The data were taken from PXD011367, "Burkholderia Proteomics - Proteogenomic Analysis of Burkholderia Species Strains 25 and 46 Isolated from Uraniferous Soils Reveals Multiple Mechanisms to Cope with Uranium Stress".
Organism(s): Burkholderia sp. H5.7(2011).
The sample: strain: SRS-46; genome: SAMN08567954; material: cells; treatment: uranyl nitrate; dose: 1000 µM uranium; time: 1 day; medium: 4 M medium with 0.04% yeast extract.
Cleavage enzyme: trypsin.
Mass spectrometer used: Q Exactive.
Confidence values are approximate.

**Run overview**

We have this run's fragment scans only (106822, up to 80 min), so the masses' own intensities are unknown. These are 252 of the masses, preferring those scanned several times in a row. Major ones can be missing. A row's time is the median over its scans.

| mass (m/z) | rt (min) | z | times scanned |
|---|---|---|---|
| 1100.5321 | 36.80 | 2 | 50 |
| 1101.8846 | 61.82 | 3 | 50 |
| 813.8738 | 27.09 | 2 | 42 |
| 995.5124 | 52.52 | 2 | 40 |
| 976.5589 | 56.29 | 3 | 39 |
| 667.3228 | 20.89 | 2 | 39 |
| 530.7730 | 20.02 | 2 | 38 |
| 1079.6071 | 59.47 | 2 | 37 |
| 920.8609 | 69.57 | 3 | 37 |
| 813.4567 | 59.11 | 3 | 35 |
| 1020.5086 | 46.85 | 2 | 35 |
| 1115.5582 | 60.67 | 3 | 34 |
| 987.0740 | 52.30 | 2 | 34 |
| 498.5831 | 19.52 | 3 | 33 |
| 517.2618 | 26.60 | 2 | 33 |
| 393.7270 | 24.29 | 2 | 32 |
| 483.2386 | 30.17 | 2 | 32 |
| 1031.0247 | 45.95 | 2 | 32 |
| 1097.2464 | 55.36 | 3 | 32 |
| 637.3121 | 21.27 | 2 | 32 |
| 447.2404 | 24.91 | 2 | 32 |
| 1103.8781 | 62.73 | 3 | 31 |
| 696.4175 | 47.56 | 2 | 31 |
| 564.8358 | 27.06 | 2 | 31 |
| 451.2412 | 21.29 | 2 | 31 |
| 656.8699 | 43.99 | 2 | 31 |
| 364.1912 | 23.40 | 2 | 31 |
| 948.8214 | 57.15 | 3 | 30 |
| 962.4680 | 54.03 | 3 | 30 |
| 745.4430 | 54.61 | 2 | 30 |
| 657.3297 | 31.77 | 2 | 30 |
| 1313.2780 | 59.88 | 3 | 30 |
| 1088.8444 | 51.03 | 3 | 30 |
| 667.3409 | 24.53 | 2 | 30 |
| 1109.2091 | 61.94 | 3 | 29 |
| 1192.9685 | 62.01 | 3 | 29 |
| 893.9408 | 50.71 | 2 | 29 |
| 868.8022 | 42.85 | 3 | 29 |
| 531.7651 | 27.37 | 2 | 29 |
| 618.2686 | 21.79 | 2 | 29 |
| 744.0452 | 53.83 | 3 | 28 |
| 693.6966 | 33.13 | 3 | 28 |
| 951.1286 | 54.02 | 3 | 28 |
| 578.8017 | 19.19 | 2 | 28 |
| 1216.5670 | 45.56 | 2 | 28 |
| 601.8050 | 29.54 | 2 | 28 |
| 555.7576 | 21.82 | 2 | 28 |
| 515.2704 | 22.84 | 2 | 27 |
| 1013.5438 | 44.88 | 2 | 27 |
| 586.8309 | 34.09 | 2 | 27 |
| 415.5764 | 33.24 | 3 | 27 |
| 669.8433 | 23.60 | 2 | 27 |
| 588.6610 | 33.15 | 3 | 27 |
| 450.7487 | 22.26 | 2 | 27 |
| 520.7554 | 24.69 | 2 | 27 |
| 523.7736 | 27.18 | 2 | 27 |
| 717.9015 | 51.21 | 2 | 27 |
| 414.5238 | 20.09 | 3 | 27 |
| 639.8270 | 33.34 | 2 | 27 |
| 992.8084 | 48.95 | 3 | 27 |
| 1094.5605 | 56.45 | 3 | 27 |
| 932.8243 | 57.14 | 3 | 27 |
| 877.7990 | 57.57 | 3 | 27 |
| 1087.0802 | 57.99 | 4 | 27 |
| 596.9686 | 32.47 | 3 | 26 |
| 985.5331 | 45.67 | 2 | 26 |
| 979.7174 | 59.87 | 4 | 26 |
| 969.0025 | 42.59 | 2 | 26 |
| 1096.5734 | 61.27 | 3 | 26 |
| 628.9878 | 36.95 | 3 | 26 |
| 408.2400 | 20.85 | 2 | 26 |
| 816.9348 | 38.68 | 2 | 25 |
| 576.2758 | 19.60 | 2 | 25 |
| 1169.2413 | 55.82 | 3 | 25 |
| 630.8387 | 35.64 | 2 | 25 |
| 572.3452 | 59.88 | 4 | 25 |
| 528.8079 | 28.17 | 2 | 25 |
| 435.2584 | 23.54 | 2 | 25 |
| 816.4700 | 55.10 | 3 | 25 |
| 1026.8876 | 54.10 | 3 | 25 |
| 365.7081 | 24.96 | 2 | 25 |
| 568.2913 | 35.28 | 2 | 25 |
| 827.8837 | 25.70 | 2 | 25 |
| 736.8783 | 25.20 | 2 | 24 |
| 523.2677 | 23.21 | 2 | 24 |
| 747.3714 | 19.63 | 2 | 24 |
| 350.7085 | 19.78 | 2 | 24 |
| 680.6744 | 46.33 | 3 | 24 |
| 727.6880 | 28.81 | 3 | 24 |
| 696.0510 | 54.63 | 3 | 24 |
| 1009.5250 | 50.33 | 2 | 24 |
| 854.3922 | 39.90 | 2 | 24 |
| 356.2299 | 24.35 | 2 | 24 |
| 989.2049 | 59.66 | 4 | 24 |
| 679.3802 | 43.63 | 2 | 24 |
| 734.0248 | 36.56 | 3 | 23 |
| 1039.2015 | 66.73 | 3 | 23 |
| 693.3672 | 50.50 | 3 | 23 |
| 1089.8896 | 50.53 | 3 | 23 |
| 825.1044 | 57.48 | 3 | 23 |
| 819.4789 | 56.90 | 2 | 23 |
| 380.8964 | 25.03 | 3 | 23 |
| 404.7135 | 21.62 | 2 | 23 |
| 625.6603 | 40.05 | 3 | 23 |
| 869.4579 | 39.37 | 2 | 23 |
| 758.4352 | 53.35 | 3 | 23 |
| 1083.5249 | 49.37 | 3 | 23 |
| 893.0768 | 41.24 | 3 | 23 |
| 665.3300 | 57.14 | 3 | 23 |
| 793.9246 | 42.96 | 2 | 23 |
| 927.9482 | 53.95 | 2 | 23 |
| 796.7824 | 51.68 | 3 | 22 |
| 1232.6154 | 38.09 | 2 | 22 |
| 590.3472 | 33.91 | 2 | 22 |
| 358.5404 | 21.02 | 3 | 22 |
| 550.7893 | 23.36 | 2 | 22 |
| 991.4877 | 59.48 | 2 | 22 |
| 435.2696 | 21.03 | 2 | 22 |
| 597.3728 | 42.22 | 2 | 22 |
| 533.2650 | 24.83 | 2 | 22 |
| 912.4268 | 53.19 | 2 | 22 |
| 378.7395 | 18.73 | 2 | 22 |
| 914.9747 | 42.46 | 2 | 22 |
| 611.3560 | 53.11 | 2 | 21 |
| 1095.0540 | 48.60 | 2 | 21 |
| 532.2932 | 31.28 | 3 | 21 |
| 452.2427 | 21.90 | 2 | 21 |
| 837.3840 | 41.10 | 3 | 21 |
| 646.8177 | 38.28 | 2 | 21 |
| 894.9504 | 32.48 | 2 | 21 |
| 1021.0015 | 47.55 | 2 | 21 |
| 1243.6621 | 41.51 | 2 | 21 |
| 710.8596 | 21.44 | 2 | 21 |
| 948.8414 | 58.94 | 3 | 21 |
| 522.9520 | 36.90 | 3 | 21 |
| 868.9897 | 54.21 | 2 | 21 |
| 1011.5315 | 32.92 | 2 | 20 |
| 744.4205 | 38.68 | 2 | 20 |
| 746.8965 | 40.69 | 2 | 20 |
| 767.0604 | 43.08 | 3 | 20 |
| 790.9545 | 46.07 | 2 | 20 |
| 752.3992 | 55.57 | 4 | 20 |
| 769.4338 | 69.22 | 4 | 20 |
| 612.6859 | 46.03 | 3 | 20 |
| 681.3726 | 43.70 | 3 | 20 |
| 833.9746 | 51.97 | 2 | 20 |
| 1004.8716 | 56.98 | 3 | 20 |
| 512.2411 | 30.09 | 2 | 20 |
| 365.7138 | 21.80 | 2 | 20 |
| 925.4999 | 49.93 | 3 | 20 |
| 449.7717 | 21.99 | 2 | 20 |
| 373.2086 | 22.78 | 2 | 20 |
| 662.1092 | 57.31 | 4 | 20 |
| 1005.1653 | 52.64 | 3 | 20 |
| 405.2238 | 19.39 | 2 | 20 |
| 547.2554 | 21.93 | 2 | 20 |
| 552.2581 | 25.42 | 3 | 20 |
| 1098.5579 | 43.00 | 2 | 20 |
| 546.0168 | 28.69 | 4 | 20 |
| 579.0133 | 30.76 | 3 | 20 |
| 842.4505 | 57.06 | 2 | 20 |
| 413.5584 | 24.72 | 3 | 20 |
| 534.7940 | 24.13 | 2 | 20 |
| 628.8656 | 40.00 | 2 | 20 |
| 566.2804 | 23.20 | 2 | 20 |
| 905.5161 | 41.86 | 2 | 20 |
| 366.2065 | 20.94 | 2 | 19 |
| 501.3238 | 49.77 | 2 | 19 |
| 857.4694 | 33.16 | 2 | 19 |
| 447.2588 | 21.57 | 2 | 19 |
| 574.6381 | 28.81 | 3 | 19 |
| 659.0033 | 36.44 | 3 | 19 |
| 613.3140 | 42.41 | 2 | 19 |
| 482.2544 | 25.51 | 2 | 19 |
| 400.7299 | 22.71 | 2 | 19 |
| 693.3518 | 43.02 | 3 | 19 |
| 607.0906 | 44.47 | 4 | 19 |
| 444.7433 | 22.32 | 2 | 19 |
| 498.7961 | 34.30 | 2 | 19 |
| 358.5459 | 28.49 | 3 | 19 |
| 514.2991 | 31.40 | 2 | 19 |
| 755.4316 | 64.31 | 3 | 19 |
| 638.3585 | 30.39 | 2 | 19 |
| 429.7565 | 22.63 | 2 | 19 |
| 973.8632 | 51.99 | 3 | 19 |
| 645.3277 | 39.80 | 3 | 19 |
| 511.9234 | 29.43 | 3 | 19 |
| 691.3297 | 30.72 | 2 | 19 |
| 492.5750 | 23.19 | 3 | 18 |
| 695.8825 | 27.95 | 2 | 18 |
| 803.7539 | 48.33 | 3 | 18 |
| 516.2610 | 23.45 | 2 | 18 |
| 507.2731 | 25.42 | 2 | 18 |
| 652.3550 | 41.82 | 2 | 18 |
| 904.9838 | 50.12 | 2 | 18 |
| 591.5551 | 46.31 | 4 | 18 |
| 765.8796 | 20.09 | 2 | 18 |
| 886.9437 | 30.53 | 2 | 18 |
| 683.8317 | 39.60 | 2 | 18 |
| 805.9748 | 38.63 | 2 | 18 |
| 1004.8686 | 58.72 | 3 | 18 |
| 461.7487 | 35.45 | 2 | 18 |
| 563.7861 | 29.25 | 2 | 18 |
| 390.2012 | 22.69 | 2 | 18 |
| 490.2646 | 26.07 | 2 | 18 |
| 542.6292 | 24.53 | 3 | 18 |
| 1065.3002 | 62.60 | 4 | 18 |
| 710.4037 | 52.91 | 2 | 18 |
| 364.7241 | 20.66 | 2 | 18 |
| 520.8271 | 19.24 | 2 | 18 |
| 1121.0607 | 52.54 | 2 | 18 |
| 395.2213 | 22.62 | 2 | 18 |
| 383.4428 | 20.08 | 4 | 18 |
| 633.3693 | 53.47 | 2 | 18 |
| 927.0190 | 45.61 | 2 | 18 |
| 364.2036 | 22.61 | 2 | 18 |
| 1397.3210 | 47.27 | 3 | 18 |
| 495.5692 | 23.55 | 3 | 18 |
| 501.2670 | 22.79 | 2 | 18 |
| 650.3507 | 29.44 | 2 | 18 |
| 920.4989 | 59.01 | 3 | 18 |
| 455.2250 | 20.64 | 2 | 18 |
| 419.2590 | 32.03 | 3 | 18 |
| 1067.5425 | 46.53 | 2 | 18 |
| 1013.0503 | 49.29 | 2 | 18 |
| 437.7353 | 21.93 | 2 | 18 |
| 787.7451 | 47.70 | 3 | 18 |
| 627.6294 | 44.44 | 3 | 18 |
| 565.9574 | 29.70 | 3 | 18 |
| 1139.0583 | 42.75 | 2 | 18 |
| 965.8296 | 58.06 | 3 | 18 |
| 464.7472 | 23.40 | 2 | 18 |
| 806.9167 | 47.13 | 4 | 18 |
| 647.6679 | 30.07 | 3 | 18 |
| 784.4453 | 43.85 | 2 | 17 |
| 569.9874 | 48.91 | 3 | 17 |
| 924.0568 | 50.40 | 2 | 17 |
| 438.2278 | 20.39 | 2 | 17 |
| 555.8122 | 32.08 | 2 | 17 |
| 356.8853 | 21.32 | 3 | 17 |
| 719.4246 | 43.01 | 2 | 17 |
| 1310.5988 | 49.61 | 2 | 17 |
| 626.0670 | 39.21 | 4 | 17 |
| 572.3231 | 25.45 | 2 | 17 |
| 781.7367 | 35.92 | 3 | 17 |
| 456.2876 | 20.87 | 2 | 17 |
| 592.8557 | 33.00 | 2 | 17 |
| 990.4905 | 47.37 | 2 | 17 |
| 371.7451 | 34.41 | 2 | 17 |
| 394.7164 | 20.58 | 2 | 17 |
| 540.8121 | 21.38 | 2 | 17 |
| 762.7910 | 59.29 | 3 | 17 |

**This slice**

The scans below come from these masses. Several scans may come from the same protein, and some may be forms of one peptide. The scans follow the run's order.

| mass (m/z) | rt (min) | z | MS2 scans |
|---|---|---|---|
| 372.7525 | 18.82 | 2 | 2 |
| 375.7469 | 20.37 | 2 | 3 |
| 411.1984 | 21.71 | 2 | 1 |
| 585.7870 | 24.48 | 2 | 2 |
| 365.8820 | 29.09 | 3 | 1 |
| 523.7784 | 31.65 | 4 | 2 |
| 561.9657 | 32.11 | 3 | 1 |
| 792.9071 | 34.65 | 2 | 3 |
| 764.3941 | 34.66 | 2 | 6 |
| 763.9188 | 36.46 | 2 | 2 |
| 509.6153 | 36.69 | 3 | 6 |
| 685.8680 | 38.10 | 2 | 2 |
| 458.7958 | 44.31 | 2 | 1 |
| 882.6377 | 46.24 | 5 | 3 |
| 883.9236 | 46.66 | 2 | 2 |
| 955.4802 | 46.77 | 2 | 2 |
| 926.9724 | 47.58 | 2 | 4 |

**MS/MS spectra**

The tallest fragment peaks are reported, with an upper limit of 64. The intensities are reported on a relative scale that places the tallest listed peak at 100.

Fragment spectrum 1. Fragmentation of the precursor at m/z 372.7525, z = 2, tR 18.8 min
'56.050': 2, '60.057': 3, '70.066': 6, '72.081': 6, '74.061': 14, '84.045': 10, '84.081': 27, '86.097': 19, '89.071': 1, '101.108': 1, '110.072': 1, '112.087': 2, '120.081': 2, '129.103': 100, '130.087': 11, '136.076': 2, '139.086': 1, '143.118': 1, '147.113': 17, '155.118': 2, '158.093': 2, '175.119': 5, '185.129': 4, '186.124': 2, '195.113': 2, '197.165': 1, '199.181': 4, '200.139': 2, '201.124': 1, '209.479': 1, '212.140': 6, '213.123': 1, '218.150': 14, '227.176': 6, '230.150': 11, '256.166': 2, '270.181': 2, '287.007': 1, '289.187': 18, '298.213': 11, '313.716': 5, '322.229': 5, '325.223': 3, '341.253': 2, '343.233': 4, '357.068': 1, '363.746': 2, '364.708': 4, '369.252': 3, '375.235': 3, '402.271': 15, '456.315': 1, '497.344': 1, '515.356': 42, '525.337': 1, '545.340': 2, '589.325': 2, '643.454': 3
Peptide matches:
1) TKILAAK, probability 99%
Protein: Glutamate 5-kinase (proB, A0A117X4K5, Burkholderia ubonensis)
Identified fragments:
mz,ion
147.11,y1
218.15,y2
289.19,y3
402.27,y4
515.36,y5
643.45,y6
322.23,y6²⁺
230.15,b2
343.23,b3
456.32,b4
129.10,y1-H2O
130.09,y1-NH3
200.14,y2-H2O
201.12,y2-NH3
313.72,y6-NH3²⁺
212.14,b2-H2O
213.12,b2-NH3
325.22,b3-H2O
74.06,a1
363.75,precursor-H2O²⁺
185.13,internal LA
199.18,internal IL-CO
227.18,internal IL
256.17,internal LAA
298.21,internal ILA
369.25,internal ILAA
84.08,Imm-K-NH3
86.10,Imm-L/I
101.11,Imm-K

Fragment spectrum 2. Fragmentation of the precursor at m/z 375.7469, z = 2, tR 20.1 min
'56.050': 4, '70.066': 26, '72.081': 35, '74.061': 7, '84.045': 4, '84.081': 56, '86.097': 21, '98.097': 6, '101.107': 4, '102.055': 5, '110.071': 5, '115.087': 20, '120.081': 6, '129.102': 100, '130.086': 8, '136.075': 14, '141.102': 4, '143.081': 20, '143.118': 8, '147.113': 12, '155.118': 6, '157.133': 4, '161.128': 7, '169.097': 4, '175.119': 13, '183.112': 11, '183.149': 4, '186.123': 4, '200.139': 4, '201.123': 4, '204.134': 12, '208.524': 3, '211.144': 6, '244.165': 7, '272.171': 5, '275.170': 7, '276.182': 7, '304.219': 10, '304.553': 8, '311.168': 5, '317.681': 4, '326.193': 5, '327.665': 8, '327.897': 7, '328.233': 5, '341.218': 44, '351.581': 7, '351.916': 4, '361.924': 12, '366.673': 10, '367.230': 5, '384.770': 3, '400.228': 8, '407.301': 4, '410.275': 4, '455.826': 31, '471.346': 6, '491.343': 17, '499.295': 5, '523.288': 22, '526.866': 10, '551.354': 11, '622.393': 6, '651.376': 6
Peptide matches:
1) KAPLPPK, probability 99%
Protein: a variant or close relative of H-NS histone (WJ35_10545, A0A1B4LE54, Burkholderia ubonensis)
Identified fragments:
mz,ion
147.11,y1
244.17,y2
341.22,y3
551.35,y5
276.18,y5²⁺
622.39,y6
200.14,b2
410.28,b4
129.10,y1-H2O
130.09,y1-NH3
183.11,b2-NH3
101.11,a1
367.23,precursor-NH3²⁺
70.07,Imm-P
84.08,Imm-K-NH3
86.10,Imm-L/I

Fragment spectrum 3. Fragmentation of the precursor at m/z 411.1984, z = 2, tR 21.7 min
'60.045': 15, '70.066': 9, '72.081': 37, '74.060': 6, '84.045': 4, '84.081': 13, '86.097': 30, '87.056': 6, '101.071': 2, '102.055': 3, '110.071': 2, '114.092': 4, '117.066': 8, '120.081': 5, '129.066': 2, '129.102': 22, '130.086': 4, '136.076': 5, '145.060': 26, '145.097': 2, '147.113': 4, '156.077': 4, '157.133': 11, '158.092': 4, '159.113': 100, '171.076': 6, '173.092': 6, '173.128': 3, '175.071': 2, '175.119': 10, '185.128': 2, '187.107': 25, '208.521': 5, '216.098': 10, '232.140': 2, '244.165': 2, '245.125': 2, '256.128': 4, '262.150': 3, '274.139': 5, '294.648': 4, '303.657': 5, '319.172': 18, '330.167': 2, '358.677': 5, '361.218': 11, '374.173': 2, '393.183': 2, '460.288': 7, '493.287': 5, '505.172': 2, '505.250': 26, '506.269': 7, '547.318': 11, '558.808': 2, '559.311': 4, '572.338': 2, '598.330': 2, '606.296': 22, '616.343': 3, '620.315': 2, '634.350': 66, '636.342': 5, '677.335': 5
Peptide matches:
1) SGATWSGR, probability 99%
Protein: H-NS histone (WJ35_10545, A0A1B4LE54, Burkholderia ubonensis)
Identified fragments:
mz,ion
175.12,y1
232.14,y2
319.17,y3
505.25,y4
606.30,y5
677.34,y6
145.06,b2
216.10,b3
158.09,y1-NH3
294.65,y5-H2O²⁺
330.17,y6-H2O²⁺
358.68,y7-H2O²⁺
60.05,a1
117.07,a2
74.06,Imm-T

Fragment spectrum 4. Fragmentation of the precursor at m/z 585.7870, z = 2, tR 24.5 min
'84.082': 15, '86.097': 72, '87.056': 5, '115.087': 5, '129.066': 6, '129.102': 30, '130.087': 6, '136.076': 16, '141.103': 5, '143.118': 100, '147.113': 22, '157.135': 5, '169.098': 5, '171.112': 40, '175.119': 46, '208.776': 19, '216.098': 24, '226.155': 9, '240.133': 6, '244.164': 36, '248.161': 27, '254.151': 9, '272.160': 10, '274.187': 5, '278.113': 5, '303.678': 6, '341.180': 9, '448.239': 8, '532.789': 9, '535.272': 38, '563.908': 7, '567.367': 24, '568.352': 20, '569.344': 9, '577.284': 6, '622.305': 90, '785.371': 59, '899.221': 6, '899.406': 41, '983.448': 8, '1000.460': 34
Peptide matches:
1) GLTNYSSAETK, probability 99%
Protein: Glutamate 5-kinase (proB, A0A117X4K5, Burkholderia ubonensis)
Identified fragments:
mz,ion
147.11,y1
248.16,y2
448.24,y4
535.27,y5
622.31,y6
785.37,y7
899.41,y8
1000.46,y9
171.11,b2
272.16,b3
129.10,y1-H2O
130.09,y1-NH3
254.15,b3-H2O
143.12,a2
244.16,a3
216.10,internal TN
278.11,internal NY
84.08,Imm-K-NH3
86.10,Imm-L/I
87.06,Imm-N
136.08,Imm-Y

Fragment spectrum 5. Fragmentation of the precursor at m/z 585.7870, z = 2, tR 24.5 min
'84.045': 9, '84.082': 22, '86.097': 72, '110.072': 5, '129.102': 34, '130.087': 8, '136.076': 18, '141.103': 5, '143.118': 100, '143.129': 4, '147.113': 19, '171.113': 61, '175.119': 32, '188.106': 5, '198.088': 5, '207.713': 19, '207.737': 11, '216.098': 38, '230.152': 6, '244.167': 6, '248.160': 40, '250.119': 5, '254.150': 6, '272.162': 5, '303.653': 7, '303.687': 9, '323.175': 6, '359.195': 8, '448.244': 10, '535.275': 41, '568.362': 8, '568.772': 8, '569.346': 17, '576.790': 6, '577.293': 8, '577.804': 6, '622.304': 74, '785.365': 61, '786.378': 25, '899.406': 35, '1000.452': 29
Same precursor as scan 4 and at about the same time. Shared peaks include that scan's y1, y2, y4, y5, y6, y7, y8 and y9.
Peptide matches:
1) GLTNYSSAETK, probability 99%
Protein: Glutamate 5-kinase (proB, A0A117X4K5, Burkholderia ubonensis)
Identified fragments:
mz,ion
147.11,y1
248.16,y2
448.24,y4
535.28,y5
622.30,y6
785.37,y7
899.41,y8
1000.45,y9
171.11,b2
272.16,b3
129.10,y1-H2O
130.09,y1-NH3
230.15,y2-H2O
359.20,y3-H2O
254.15,b3-H2O
143.12,a2
244.17,a3
576.79,precursor-H2O²⁺
198.09,internal TN-H2O
216.10,internal TN
84.05,Imm-E-H2O
84.08,Imm-K-NH3
86.10,Imm-L/I
136.08,Imm-Y
577.29,precursor-H2O²⁺+i

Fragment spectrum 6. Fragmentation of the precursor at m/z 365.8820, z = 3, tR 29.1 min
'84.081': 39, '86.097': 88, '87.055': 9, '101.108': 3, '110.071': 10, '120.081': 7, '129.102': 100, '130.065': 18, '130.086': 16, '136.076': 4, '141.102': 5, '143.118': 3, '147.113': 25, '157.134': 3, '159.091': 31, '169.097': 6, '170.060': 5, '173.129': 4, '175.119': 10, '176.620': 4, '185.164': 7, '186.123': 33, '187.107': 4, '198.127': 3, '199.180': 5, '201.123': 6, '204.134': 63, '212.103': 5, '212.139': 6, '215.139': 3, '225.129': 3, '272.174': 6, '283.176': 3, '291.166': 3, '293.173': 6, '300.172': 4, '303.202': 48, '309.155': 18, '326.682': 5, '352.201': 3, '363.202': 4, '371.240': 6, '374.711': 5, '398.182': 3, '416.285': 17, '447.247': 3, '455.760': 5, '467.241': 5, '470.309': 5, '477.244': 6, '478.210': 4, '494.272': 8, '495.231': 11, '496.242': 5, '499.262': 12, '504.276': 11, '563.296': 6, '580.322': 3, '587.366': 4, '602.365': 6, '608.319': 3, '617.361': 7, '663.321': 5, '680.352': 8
Peptide matches:
1) GKPPNWIVGK, probability 99%
Protein: H-NS histone (WJ35_10545, A0A1B4LE54, Burkholderia ubonensis)
Identified fragments:
mz,ion
147.11,y1
204.13,y2
303.20,y3
416.29,y4
602.37,y5
455.76,y8²⁺
186.12,b2
283.18,b3
494.27,b5
680.35,b6
129.10,y1-H2O
130.09,y1-NH3
187.11,y2-NH3
293.17,y5-NH3²⁺
447.25,y8-NH3²⁺
169.10,b2-NH3
363.20,b4-NH3
477.24,b5-NH3
663.32,b6-NH3
212.10,internal PN
272.17,internal WI-CO
300.17,internal WI
309.16,internal PPN
398.18,internal PNW
495.23,internal PPNW
608.32,internal PPNWI
84.08,Imm-K-NH3
86.10,Imm-L/I
87.06,Imm-N
101.11,Imm-K
159.09,Imm-W

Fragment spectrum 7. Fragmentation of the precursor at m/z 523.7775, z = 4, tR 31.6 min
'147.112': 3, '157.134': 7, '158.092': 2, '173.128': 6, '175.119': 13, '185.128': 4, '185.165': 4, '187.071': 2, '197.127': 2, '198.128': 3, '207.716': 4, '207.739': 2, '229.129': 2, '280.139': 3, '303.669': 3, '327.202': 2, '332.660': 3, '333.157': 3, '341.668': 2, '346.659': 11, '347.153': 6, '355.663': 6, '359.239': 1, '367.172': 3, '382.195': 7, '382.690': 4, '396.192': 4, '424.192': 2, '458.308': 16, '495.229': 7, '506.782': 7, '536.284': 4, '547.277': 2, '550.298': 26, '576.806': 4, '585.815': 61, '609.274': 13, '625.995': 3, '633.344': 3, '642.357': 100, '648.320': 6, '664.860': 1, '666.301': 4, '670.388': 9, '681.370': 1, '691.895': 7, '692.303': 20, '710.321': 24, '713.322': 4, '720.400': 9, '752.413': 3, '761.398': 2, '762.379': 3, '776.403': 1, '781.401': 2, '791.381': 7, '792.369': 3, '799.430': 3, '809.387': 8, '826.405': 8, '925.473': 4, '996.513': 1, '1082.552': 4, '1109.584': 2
Peptide matches:
1) AAHSGANTVIASGREPDVLAR, probability 99%
Protein: Glutamate 5-kinase (proB, A0A117X4K5, Burkholderia ubonensis)
Identified fragments:
mz,ion
175.12,y1
359.24,y3
458.31,y4
670.39,y6
799.43,y7
506.78,y9²⁺
550.30,y10²⁺
585.82,y11²⁺
642.36,y12²⁺
691.90,y13²⁺
280.14,b3
367.17,b4
424.19,b5
495.23,b6
609.27,b7
710.32,b8
355.66,b8²⁺
809.39,b9
158.09,y1-NH3
229.13,y2-NH3
1082.55,y10-NH3
576.81,y11-H2O²⁺
633.34,y12-H2O²⁺
692.30,b8-H2O
346.66,b8-H2O²⁺
347.15,b8-NH3²⁺
791.38,b9-H2O
792.37,b9-NH3
396.19,b9-H2O²⁺
157.13,internal IA-CO
185.13,internal IA

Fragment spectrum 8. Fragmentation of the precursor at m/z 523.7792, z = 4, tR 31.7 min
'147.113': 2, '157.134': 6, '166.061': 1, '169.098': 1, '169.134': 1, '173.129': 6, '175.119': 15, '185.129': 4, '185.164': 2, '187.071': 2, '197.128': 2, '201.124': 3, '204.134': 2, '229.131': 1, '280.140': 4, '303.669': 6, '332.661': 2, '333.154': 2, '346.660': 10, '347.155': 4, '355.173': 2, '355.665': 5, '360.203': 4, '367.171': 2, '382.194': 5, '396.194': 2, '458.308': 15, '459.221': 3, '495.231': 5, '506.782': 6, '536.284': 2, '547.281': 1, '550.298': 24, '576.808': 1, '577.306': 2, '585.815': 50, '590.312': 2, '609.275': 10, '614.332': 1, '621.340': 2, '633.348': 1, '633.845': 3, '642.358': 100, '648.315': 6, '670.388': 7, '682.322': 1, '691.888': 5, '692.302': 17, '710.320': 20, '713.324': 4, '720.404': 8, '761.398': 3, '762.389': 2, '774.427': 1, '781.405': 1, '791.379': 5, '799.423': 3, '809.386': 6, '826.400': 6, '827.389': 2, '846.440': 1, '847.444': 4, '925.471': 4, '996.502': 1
The same precursor as scan 7 and at about the same time. The peaks in common include that scan's y4, y6, y7, y9²⁺, y10²⁺, y11²⁺, y12²⁺ and y13²⁺.
Peptide matches:
1) AAHSGANTVIASGREPDVLAR, probability 99%
Protein: Glutamate 5-kinase (proB, A0A117X4K5, Burkholderia ubonensis)
Identified fragments:
mz,ion
175.12,y1
458.31,y4
670.39,y6
799.42,y7
506.78,y9²⁺
550.30,y10²⁺
585.82,y11²⁺
642.36,y12²⁺
691.89,y13²⁺
280.14,b3
367.17,b4
495.23,b6
609.28,b7
710.32,b8
355.67,b8²⁺
809.39,b9
229.13,y2-NH3
576.81,y11-H2O²⁺
577.31,y11-NH3²⁺
633.35,y12-H2O²⁺
633.85,y12-NH3²⁺
692.30,b8-H2O
346.66,b8-H2O²⁺
347.16,b8-NH3²⁺
791.38,b9-H2O
396.19,b9-H2O²⁺
682.32,a8
157.13,internal IA-CO
173.13,internal TV-CO
185.13,internal IA
201.12,internal TV

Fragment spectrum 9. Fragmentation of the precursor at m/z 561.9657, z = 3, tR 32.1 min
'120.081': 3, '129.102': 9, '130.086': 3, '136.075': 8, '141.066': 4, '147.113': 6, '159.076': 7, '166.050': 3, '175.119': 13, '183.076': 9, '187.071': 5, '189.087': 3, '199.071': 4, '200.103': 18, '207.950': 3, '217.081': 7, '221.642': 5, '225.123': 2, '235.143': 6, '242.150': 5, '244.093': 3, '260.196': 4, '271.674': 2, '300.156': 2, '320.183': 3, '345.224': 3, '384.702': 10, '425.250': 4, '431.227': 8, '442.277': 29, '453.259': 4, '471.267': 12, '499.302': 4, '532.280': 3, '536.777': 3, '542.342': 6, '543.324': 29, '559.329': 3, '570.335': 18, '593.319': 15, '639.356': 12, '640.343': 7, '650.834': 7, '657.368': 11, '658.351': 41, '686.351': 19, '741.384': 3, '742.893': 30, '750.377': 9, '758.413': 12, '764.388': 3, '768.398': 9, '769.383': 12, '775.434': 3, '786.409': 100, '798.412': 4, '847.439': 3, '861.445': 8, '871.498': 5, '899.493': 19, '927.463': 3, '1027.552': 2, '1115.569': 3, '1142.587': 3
Peptide matches:
1) AQIADLQAQADEVRR, probability 99%
Protein: H-NS histone (WJ35_10545, A0A1B4LE54, Burkholderia ubonensis)
Identified fragments:
mz,ion
175.12,y1
559.33,y4
536.78,y9²⁺
593.32,y10²⁺
650.83,y11²⁺
686.35,y12²⁺
742.89,y13²⁺
200.10,b2
927.46,y8-NH3
798.41,y14-NH3²⁺
183.08,b2-NH3
Probable co-eluting peptide: RLNSVSELQDTPAVR [z=3] - y3 345.22, y4 442.28, b4 471.27, y5 543.32, b5 570.34, b6 657.37, y6 658.35, b7 786.41, b8 899.49, b9 1027.55, y10 1115.57

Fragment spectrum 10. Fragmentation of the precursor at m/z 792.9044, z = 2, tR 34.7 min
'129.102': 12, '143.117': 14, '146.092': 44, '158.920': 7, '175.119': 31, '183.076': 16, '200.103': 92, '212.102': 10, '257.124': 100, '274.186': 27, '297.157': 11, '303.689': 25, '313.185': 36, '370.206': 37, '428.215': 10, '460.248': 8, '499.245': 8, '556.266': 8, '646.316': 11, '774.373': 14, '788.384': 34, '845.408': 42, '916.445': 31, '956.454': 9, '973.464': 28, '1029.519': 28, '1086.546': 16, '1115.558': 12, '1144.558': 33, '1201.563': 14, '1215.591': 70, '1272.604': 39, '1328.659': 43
Against scan 9, the neutral mass is about 99.08 Da lighter. Shared peaks include scan 9's b2 and y1. Shifted by that mass: that scan's y4 to 460.25 (y3 here).
Peptide matches:
1) AQIADLQAQADE[Carbamidomethyl]VR, probability 70%
2) other, probability 30%
Protein: H-NS histone (WJ35_10545, A0A1B4LE54, Burkholderia ubonensis), if the peptide is right
Identified fragments:
mz,ion
175.12,y1
274.19,y2
460.25,y3
646.32,y5
774.37,y6
845.41,y7
973.46,y8
1086.55,y9
1201.56,y10
1272.60,y11
200.10,b2
313.19,b3
499.25,b5
956.45,y8-NH3
183.08,b2-NH3

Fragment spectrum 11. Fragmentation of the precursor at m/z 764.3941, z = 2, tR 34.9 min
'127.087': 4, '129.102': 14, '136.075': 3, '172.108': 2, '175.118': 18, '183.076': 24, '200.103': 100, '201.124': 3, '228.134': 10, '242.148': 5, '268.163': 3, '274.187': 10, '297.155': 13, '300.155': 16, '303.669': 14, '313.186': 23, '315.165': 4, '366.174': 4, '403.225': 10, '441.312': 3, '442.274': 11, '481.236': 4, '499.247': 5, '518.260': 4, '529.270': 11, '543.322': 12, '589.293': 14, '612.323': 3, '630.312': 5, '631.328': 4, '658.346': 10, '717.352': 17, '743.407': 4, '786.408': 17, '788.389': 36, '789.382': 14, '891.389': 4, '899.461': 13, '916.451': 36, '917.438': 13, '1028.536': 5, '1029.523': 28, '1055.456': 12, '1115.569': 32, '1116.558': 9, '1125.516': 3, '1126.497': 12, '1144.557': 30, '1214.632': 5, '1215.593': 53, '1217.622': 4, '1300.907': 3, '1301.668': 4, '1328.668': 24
Against scan 9, the neutral mass is about 156.10 Da lighter. Shared peaks include that scan's b2 and y1. Shifted by that mass: that scan's y4 to 403.23 (y3 here).
Peptide matches:
1) AQIADLQAQADEVR, probability 99%
Protein: H-NS histone (WJ35_10545, A0A1B4LE54, Burkholderia ubonensis)
Identified fragments:
mz,ion
175.12,y1
274.19,y2
403.23,y3
518.26,y4
589.29,y5
717.35,y6
788.39,y7
916.45,y8
1029.52,y9
1144.56,y10
1215.59,y11
1328.67,y12
200.10,b2
313.19,b3
499.25,b5
183.08,b2-NH3
481.24,b5-H2O
172.11,a2
242.15,internal QI
300.16,internal IAD
Probable co-eluting peptide: LNSVSELQDTPAVR [z=2] - b2 228.13, b3 315.17, y4 442.27, y5 543.32, b6 630.31, y6 658.35, y7 786.41, y9 1028.54, y10 1115.57, y11 1214.63, y12 1301.67

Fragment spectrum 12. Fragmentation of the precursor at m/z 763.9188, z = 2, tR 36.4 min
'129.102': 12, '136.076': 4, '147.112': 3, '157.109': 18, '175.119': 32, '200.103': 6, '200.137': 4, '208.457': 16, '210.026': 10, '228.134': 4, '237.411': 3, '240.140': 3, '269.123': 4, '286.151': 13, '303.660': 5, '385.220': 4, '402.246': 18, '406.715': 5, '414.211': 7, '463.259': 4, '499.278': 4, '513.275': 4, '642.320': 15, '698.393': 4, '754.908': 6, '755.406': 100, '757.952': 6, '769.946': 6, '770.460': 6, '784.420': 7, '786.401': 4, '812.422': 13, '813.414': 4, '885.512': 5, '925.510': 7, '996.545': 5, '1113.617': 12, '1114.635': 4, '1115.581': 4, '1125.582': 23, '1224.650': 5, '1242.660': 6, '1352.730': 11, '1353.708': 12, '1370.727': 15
Peptide matches: not identified

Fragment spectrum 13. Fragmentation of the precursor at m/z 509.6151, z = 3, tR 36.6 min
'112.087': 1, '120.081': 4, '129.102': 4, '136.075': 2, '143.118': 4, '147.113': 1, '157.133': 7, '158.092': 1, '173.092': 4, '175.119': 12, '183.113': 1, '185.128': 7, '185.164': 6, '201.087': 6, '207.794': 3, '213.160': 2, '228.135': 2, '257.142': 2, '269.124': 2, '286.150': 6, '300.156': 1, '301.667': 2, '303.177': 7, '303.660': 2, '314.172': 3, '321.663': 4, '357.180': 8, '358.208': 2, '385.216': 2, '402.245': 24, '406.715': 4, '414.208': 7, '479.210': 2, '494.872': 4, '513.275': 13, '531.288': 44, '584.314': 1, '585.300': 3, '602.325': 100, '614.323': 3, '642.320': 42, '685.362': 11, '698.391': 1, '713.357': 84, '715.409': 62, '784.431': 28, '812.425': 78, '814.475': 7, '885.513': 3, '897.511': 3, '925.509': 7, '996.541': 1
Peptide matches: no confident match

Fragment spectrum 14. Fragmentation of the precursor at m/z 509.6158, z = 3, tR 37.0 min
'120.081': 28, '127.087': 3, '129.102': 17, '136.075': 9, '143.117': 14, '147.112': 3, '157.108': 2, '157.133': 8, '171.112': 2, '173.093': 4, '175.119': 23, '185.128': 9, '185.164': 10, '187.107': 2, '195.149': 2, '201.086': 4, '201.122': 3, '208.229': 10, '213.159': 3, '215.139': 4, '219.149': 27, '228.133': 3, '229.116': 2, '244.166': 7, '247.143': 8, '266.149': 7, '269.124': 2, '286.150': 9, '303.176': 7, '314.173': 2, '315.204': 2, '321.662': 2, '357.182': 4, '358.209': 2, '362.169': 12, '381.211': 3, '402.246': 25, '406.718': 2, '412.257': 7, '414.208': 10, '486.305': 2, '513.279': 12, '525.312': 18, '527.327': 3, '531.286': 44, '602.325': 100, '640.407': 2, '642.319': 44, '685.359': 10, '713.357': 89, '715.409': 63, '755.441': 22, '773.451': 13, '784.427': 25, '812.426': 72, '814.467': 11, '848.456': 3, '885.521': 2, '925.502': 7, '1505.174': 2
Peptide matches: unknown

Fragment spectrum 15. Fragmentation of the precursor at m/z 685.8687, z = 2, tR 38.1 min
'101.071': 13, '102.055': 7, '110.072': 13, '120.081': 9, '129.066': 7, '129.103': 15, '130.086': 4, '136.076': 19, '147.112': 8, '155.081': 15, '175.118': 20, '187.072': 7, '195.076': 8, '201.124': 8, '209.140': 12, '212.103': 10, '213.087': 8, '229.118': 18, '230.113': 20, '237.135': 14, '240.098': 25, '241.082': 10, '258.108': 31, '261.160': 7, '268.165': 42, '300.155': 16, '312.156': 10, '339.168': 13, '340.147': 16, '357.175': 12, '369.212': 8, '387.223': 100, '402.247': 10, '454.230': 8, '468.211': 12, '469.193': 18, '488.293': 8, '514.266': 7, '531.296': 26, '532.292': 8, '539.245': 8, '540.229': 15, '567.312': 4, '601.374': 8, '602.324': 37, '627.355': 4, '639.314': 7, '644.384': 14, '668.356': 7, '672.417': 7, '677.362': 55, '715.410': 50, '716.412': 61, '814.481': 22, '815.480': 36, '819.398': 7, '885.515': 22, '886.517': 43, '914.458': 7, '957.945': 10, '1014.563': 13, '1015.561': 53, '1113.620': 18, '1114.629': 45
Peptide matches: unassigned

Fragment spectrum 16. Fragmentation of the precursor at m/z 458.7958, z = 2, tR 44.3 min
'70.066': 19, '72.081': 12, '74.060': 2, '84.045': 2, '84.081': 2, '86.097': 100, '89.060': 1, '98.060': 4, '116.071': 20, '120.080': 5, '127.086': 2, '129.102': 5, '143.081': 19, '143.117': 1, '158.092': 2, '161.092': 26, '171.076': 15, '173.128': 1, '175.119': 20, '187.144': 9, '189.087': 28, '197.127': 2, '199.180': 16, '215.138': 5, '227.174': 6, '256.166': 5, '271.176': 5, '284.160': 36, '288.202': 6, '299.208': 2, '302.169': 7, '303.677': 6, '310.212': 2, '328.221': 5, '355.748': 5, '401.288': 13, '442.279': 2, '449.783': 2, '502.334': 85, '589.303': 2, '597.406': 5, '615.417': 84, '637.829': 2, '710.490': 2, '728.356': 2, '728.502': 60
Peptide matches:
1) STLLTLLR, probability 99%
Protein: Glutamate 5-kinase (proB, A0A117X4K5, Burkholderia ubonensis)
Identified fragments:
mz,ion
175.12,y1
288.20,y2
401.29,y3
502.33,y4
615.42,y5
728.50,y6
189.09,b2
302.17,b3
158.09,y1-NH3
271.18,y2-NH3
597.41,y5-H2O
299.21,y5-H2O²⁺
710.49,y6-H2O
355.75,y6-H2O²⁺
171.08,b2-H2O
284.16,b3-H2O
161.09,a2
187.14,internal TL-CO
197.13,internal TL-H2O
199.18,internal LL-CO
215.14,internal TL
227.17,internal LL
310.21,internal TLL-H2O
328.22,internal TLL
74.06,Imm-T
86.10,Imm-L/I

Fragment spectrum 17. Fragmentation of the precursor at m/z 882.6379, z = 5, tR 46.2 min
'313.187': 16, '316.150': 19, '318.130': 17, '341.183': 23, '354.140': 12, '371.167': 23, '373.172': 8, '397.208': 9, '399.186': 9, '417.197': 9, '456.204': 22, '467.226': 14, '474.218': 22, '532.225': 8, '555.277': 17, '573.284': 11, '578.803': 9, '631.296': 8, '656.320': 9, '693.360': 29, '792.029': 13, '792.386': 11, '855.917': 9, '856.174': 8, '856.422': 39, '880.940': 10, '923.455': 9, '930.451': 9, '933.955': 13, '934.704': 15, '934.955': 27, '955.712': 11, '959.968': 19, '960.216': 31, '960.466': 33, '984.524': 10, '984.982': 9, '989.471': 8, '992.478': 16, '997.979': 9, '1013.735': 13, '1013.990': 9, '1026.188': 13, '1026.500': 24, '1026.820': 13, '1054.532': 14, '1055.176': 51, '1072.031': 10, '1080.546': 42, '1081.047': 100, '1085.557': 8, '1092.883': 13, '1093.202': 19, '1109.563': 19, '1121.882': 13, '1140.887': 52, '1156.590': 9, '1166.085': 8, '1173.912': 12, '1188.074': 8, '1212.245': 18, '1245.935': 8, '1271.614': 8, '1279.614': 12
Peptide matches: not identified

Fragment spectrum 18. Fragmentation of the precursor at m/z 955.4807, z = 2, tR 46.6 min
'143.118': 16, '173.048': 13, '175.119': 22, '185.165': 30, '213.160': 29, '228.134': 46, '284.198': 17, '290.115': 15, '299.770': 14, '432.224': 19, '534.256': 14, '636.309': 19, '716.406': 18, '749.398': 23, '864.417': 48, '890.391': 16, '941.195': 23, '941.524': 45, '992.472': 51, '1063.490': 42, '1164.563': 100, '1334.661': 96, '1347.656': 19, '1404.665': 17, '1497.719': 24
Peptide matches:
1) VIAEYGLTAQDLGFAE[Carbamidomethyl]R, probability 70%
2) other, probability 30%
Protein: H-NS histone (WJ35_10545, A0A1B4LE54, Burkholderia ubonensis), if the peptide is right
Identified fragments:
mz,ion
175.12,y1
432.22,y3
636.31,y5
749.40,y6
864.42,y7
992.47,y8
1164.56,y10
1334.66,y12
1497.72,y13
213.16,b2
284.20,b3
185.17,a2

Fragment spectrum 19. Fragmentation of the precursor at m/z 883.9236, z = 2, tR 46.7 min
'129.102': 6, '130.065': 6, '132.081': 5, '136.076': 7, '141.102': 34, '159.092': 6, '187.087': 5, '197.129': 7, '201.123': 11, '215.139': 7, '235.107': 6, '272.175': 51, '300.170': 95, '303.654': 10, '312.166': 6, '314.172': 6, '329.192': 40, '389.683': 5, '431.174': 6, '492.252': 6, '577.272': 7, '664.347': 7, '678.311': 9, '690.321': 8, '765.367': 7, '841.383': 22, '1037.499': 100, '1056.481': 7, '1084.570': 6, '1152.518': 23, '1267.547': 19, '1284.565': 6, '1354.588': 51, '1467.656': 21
Peptide matches:
1) WLIEGMAYSLSEDPR, probability 90%
Protein: Uncharacterized protein (C5615_14850, A0A2S8ITM3, Burkholderia cepacia)
Identified fragments:
mz,ion
272.18,y2
1037.50,y9
1354.59,y12
1467.66,y13
300.17,b2
201.12,internal SL
235.11,internal AY
136.08,Imm-Y
159.09,Imm-W

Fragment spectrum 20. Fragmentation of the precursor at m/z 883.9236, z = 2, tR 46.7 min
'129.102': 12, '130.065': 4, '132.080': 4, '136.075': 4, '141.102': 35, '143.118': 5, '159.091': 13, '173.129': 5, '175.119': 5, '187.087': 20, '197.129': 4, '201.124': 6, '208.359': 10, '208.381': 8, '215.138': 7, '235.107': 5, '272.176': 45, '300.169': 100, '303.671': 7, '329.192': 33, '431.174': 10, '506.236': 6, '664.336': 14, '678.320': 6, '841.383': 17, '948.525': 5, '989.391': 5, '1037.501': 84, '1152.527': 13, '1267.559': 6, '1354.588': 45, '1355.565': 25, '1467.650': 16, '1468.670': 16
The same precursor as scan 19 and at about the same time. The peaks in common include that scan's b2, y2, y9, y12 and y13.
Peptide matches:
1) WLIEGMAYSLSEDPR, probability 90%
Protein: Uncharacterized protein (C5615_14850, A0A2S8ITM3, Burkholderia cepacia)
Identified fragments:
mz,ion
175.12,y1
272.18,y2
1037.50,y9
1354.59,y12
1467.65,y13
300.17,b2
173.13,internal SL-CO
201.12,internal SL
235.11,internal AY
136.08,Imm-Y
159.09,Imm-W

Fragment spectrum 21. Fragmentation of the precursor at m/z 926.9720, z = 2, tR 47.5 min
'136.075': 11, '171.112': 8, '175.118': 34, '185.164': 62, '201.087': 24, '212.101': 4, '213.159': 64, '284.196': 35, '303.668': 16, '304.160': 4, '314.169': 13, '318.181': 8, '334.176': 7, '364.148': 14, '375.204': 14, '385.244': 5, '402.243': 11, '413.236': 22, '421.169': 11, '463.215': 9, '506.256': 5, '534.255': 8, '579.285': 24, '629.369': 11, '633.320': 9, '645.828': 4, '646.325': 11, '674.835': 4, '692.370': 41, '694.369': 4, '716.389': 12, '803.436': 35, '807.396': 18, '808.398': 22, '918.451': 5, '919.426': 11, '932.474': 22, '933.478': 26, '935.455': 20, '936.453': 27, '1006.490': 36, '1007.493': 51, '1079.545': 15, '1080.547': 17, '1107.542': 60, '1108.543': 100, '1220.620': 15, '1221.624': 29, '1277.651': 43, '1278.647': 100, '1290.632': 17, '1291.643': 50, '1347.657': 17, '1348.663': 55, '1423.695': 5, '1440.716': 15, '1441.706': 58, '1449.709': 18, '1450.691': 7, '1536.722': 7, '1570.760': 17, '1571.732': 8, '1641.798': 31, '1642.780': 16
Peptide matches:
1) VIAEYGLTAQDLGFAER, probability 99%
Protein: H-NS histone (WJ35_10545, A0A1B4LE54, Burkholderia ubonensis)
Identified fragments:
mz,ion
175.12,y1
304.16,y2
579.29,y5
692.37,y6
807.40,y7
935.46,y8
1006.49,y9
1107.54,y10
1220.62,y11
1277.65,y12
1440.72,y13
213.16,b2
284.20,b3
413.24,b4
633.32,b6
185.16,a2
385.24,a4
918.45,precursor-NH3²⁺
314.17,internal IAE
318.18,internal LGF
334.18,internal YGL
364.15,internal AEY
421.17,internal AEYG
463.22,internal EYGL
136.08,Imm-Y

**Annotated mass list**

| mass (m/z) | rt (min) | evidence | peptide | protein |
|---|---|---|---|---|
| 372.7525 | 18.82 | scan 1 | TKILAAK | proB |
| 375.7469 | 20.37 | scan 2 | KAPLPPK | a variant or close relative of H-NS histone (A0A1B4LE54) |
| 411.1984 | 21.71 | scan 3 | SGATWSGR | H-NS histone (A0A1B4LE54) |
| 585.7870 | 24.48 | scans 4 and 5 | GLTNYSSAETK | proB |
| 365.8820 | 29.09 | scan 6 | GKPPNWIVGK | H-NS histone (A0A1B4LE54) |
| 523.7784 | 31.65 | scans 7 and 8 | AAHSGANTVIASGREPDVLAR | proB |
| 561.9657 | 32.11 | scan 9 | AQIADLQAQADEVRR | H-NS histone (A0A1B4LE54) |
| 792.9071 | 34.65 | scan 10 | AQIADLQAQADE[Carbamidomethyl]VR (uncertain) | H-NS histone (A0A1B4LE54), if the peptide is right |
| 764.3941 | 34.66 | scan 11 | AQIADLQAQADEVR | H-NS histone (A0A1B4LE54) |
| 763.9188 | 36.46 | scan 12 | unknown | - |
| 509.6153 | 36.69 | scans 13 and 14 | unknown | - |
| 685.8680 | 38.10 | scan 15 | unknown | - |
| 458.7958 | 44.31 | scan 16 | STLLTLLR | proB |
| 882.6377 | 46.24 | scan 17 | unknown | - |
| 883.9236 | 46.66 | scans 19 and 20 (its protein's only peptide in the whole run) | WLIEGMAYSLSEDPR | Uncharacterized protein (A0A2S8ITM3) (rests on one peptide) |
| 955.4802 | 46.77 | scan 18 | VIAEYGLTAQDLGFAE[Carbamidomethyl]R (uncertain) | H-NS histone (A0A1B4LE54), if the peptide is right |
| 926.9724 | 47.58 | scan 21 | VIAEYGLTAQDLGFAER | H-NS histone (A0A1B4LE54) |

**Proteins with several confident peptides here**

- Scans 1, 4, 5, 7, 8 and 16: 4 peptides of Glutamate 5-kinase (proB, A0A117X4K5, Burkholderia ubonensis). These scans cover residues 123-130, 220-226, 228-248 and 331-341 of its 372 residues.
- Scans 2, 3, 6, 9, 11 and 21: 6 peptides of H-NS histone (WJ35_10545, A0A1B4LE54, Burkholderia ubonensis) or of its close relatives. Scans 10 and 18 may belong here too.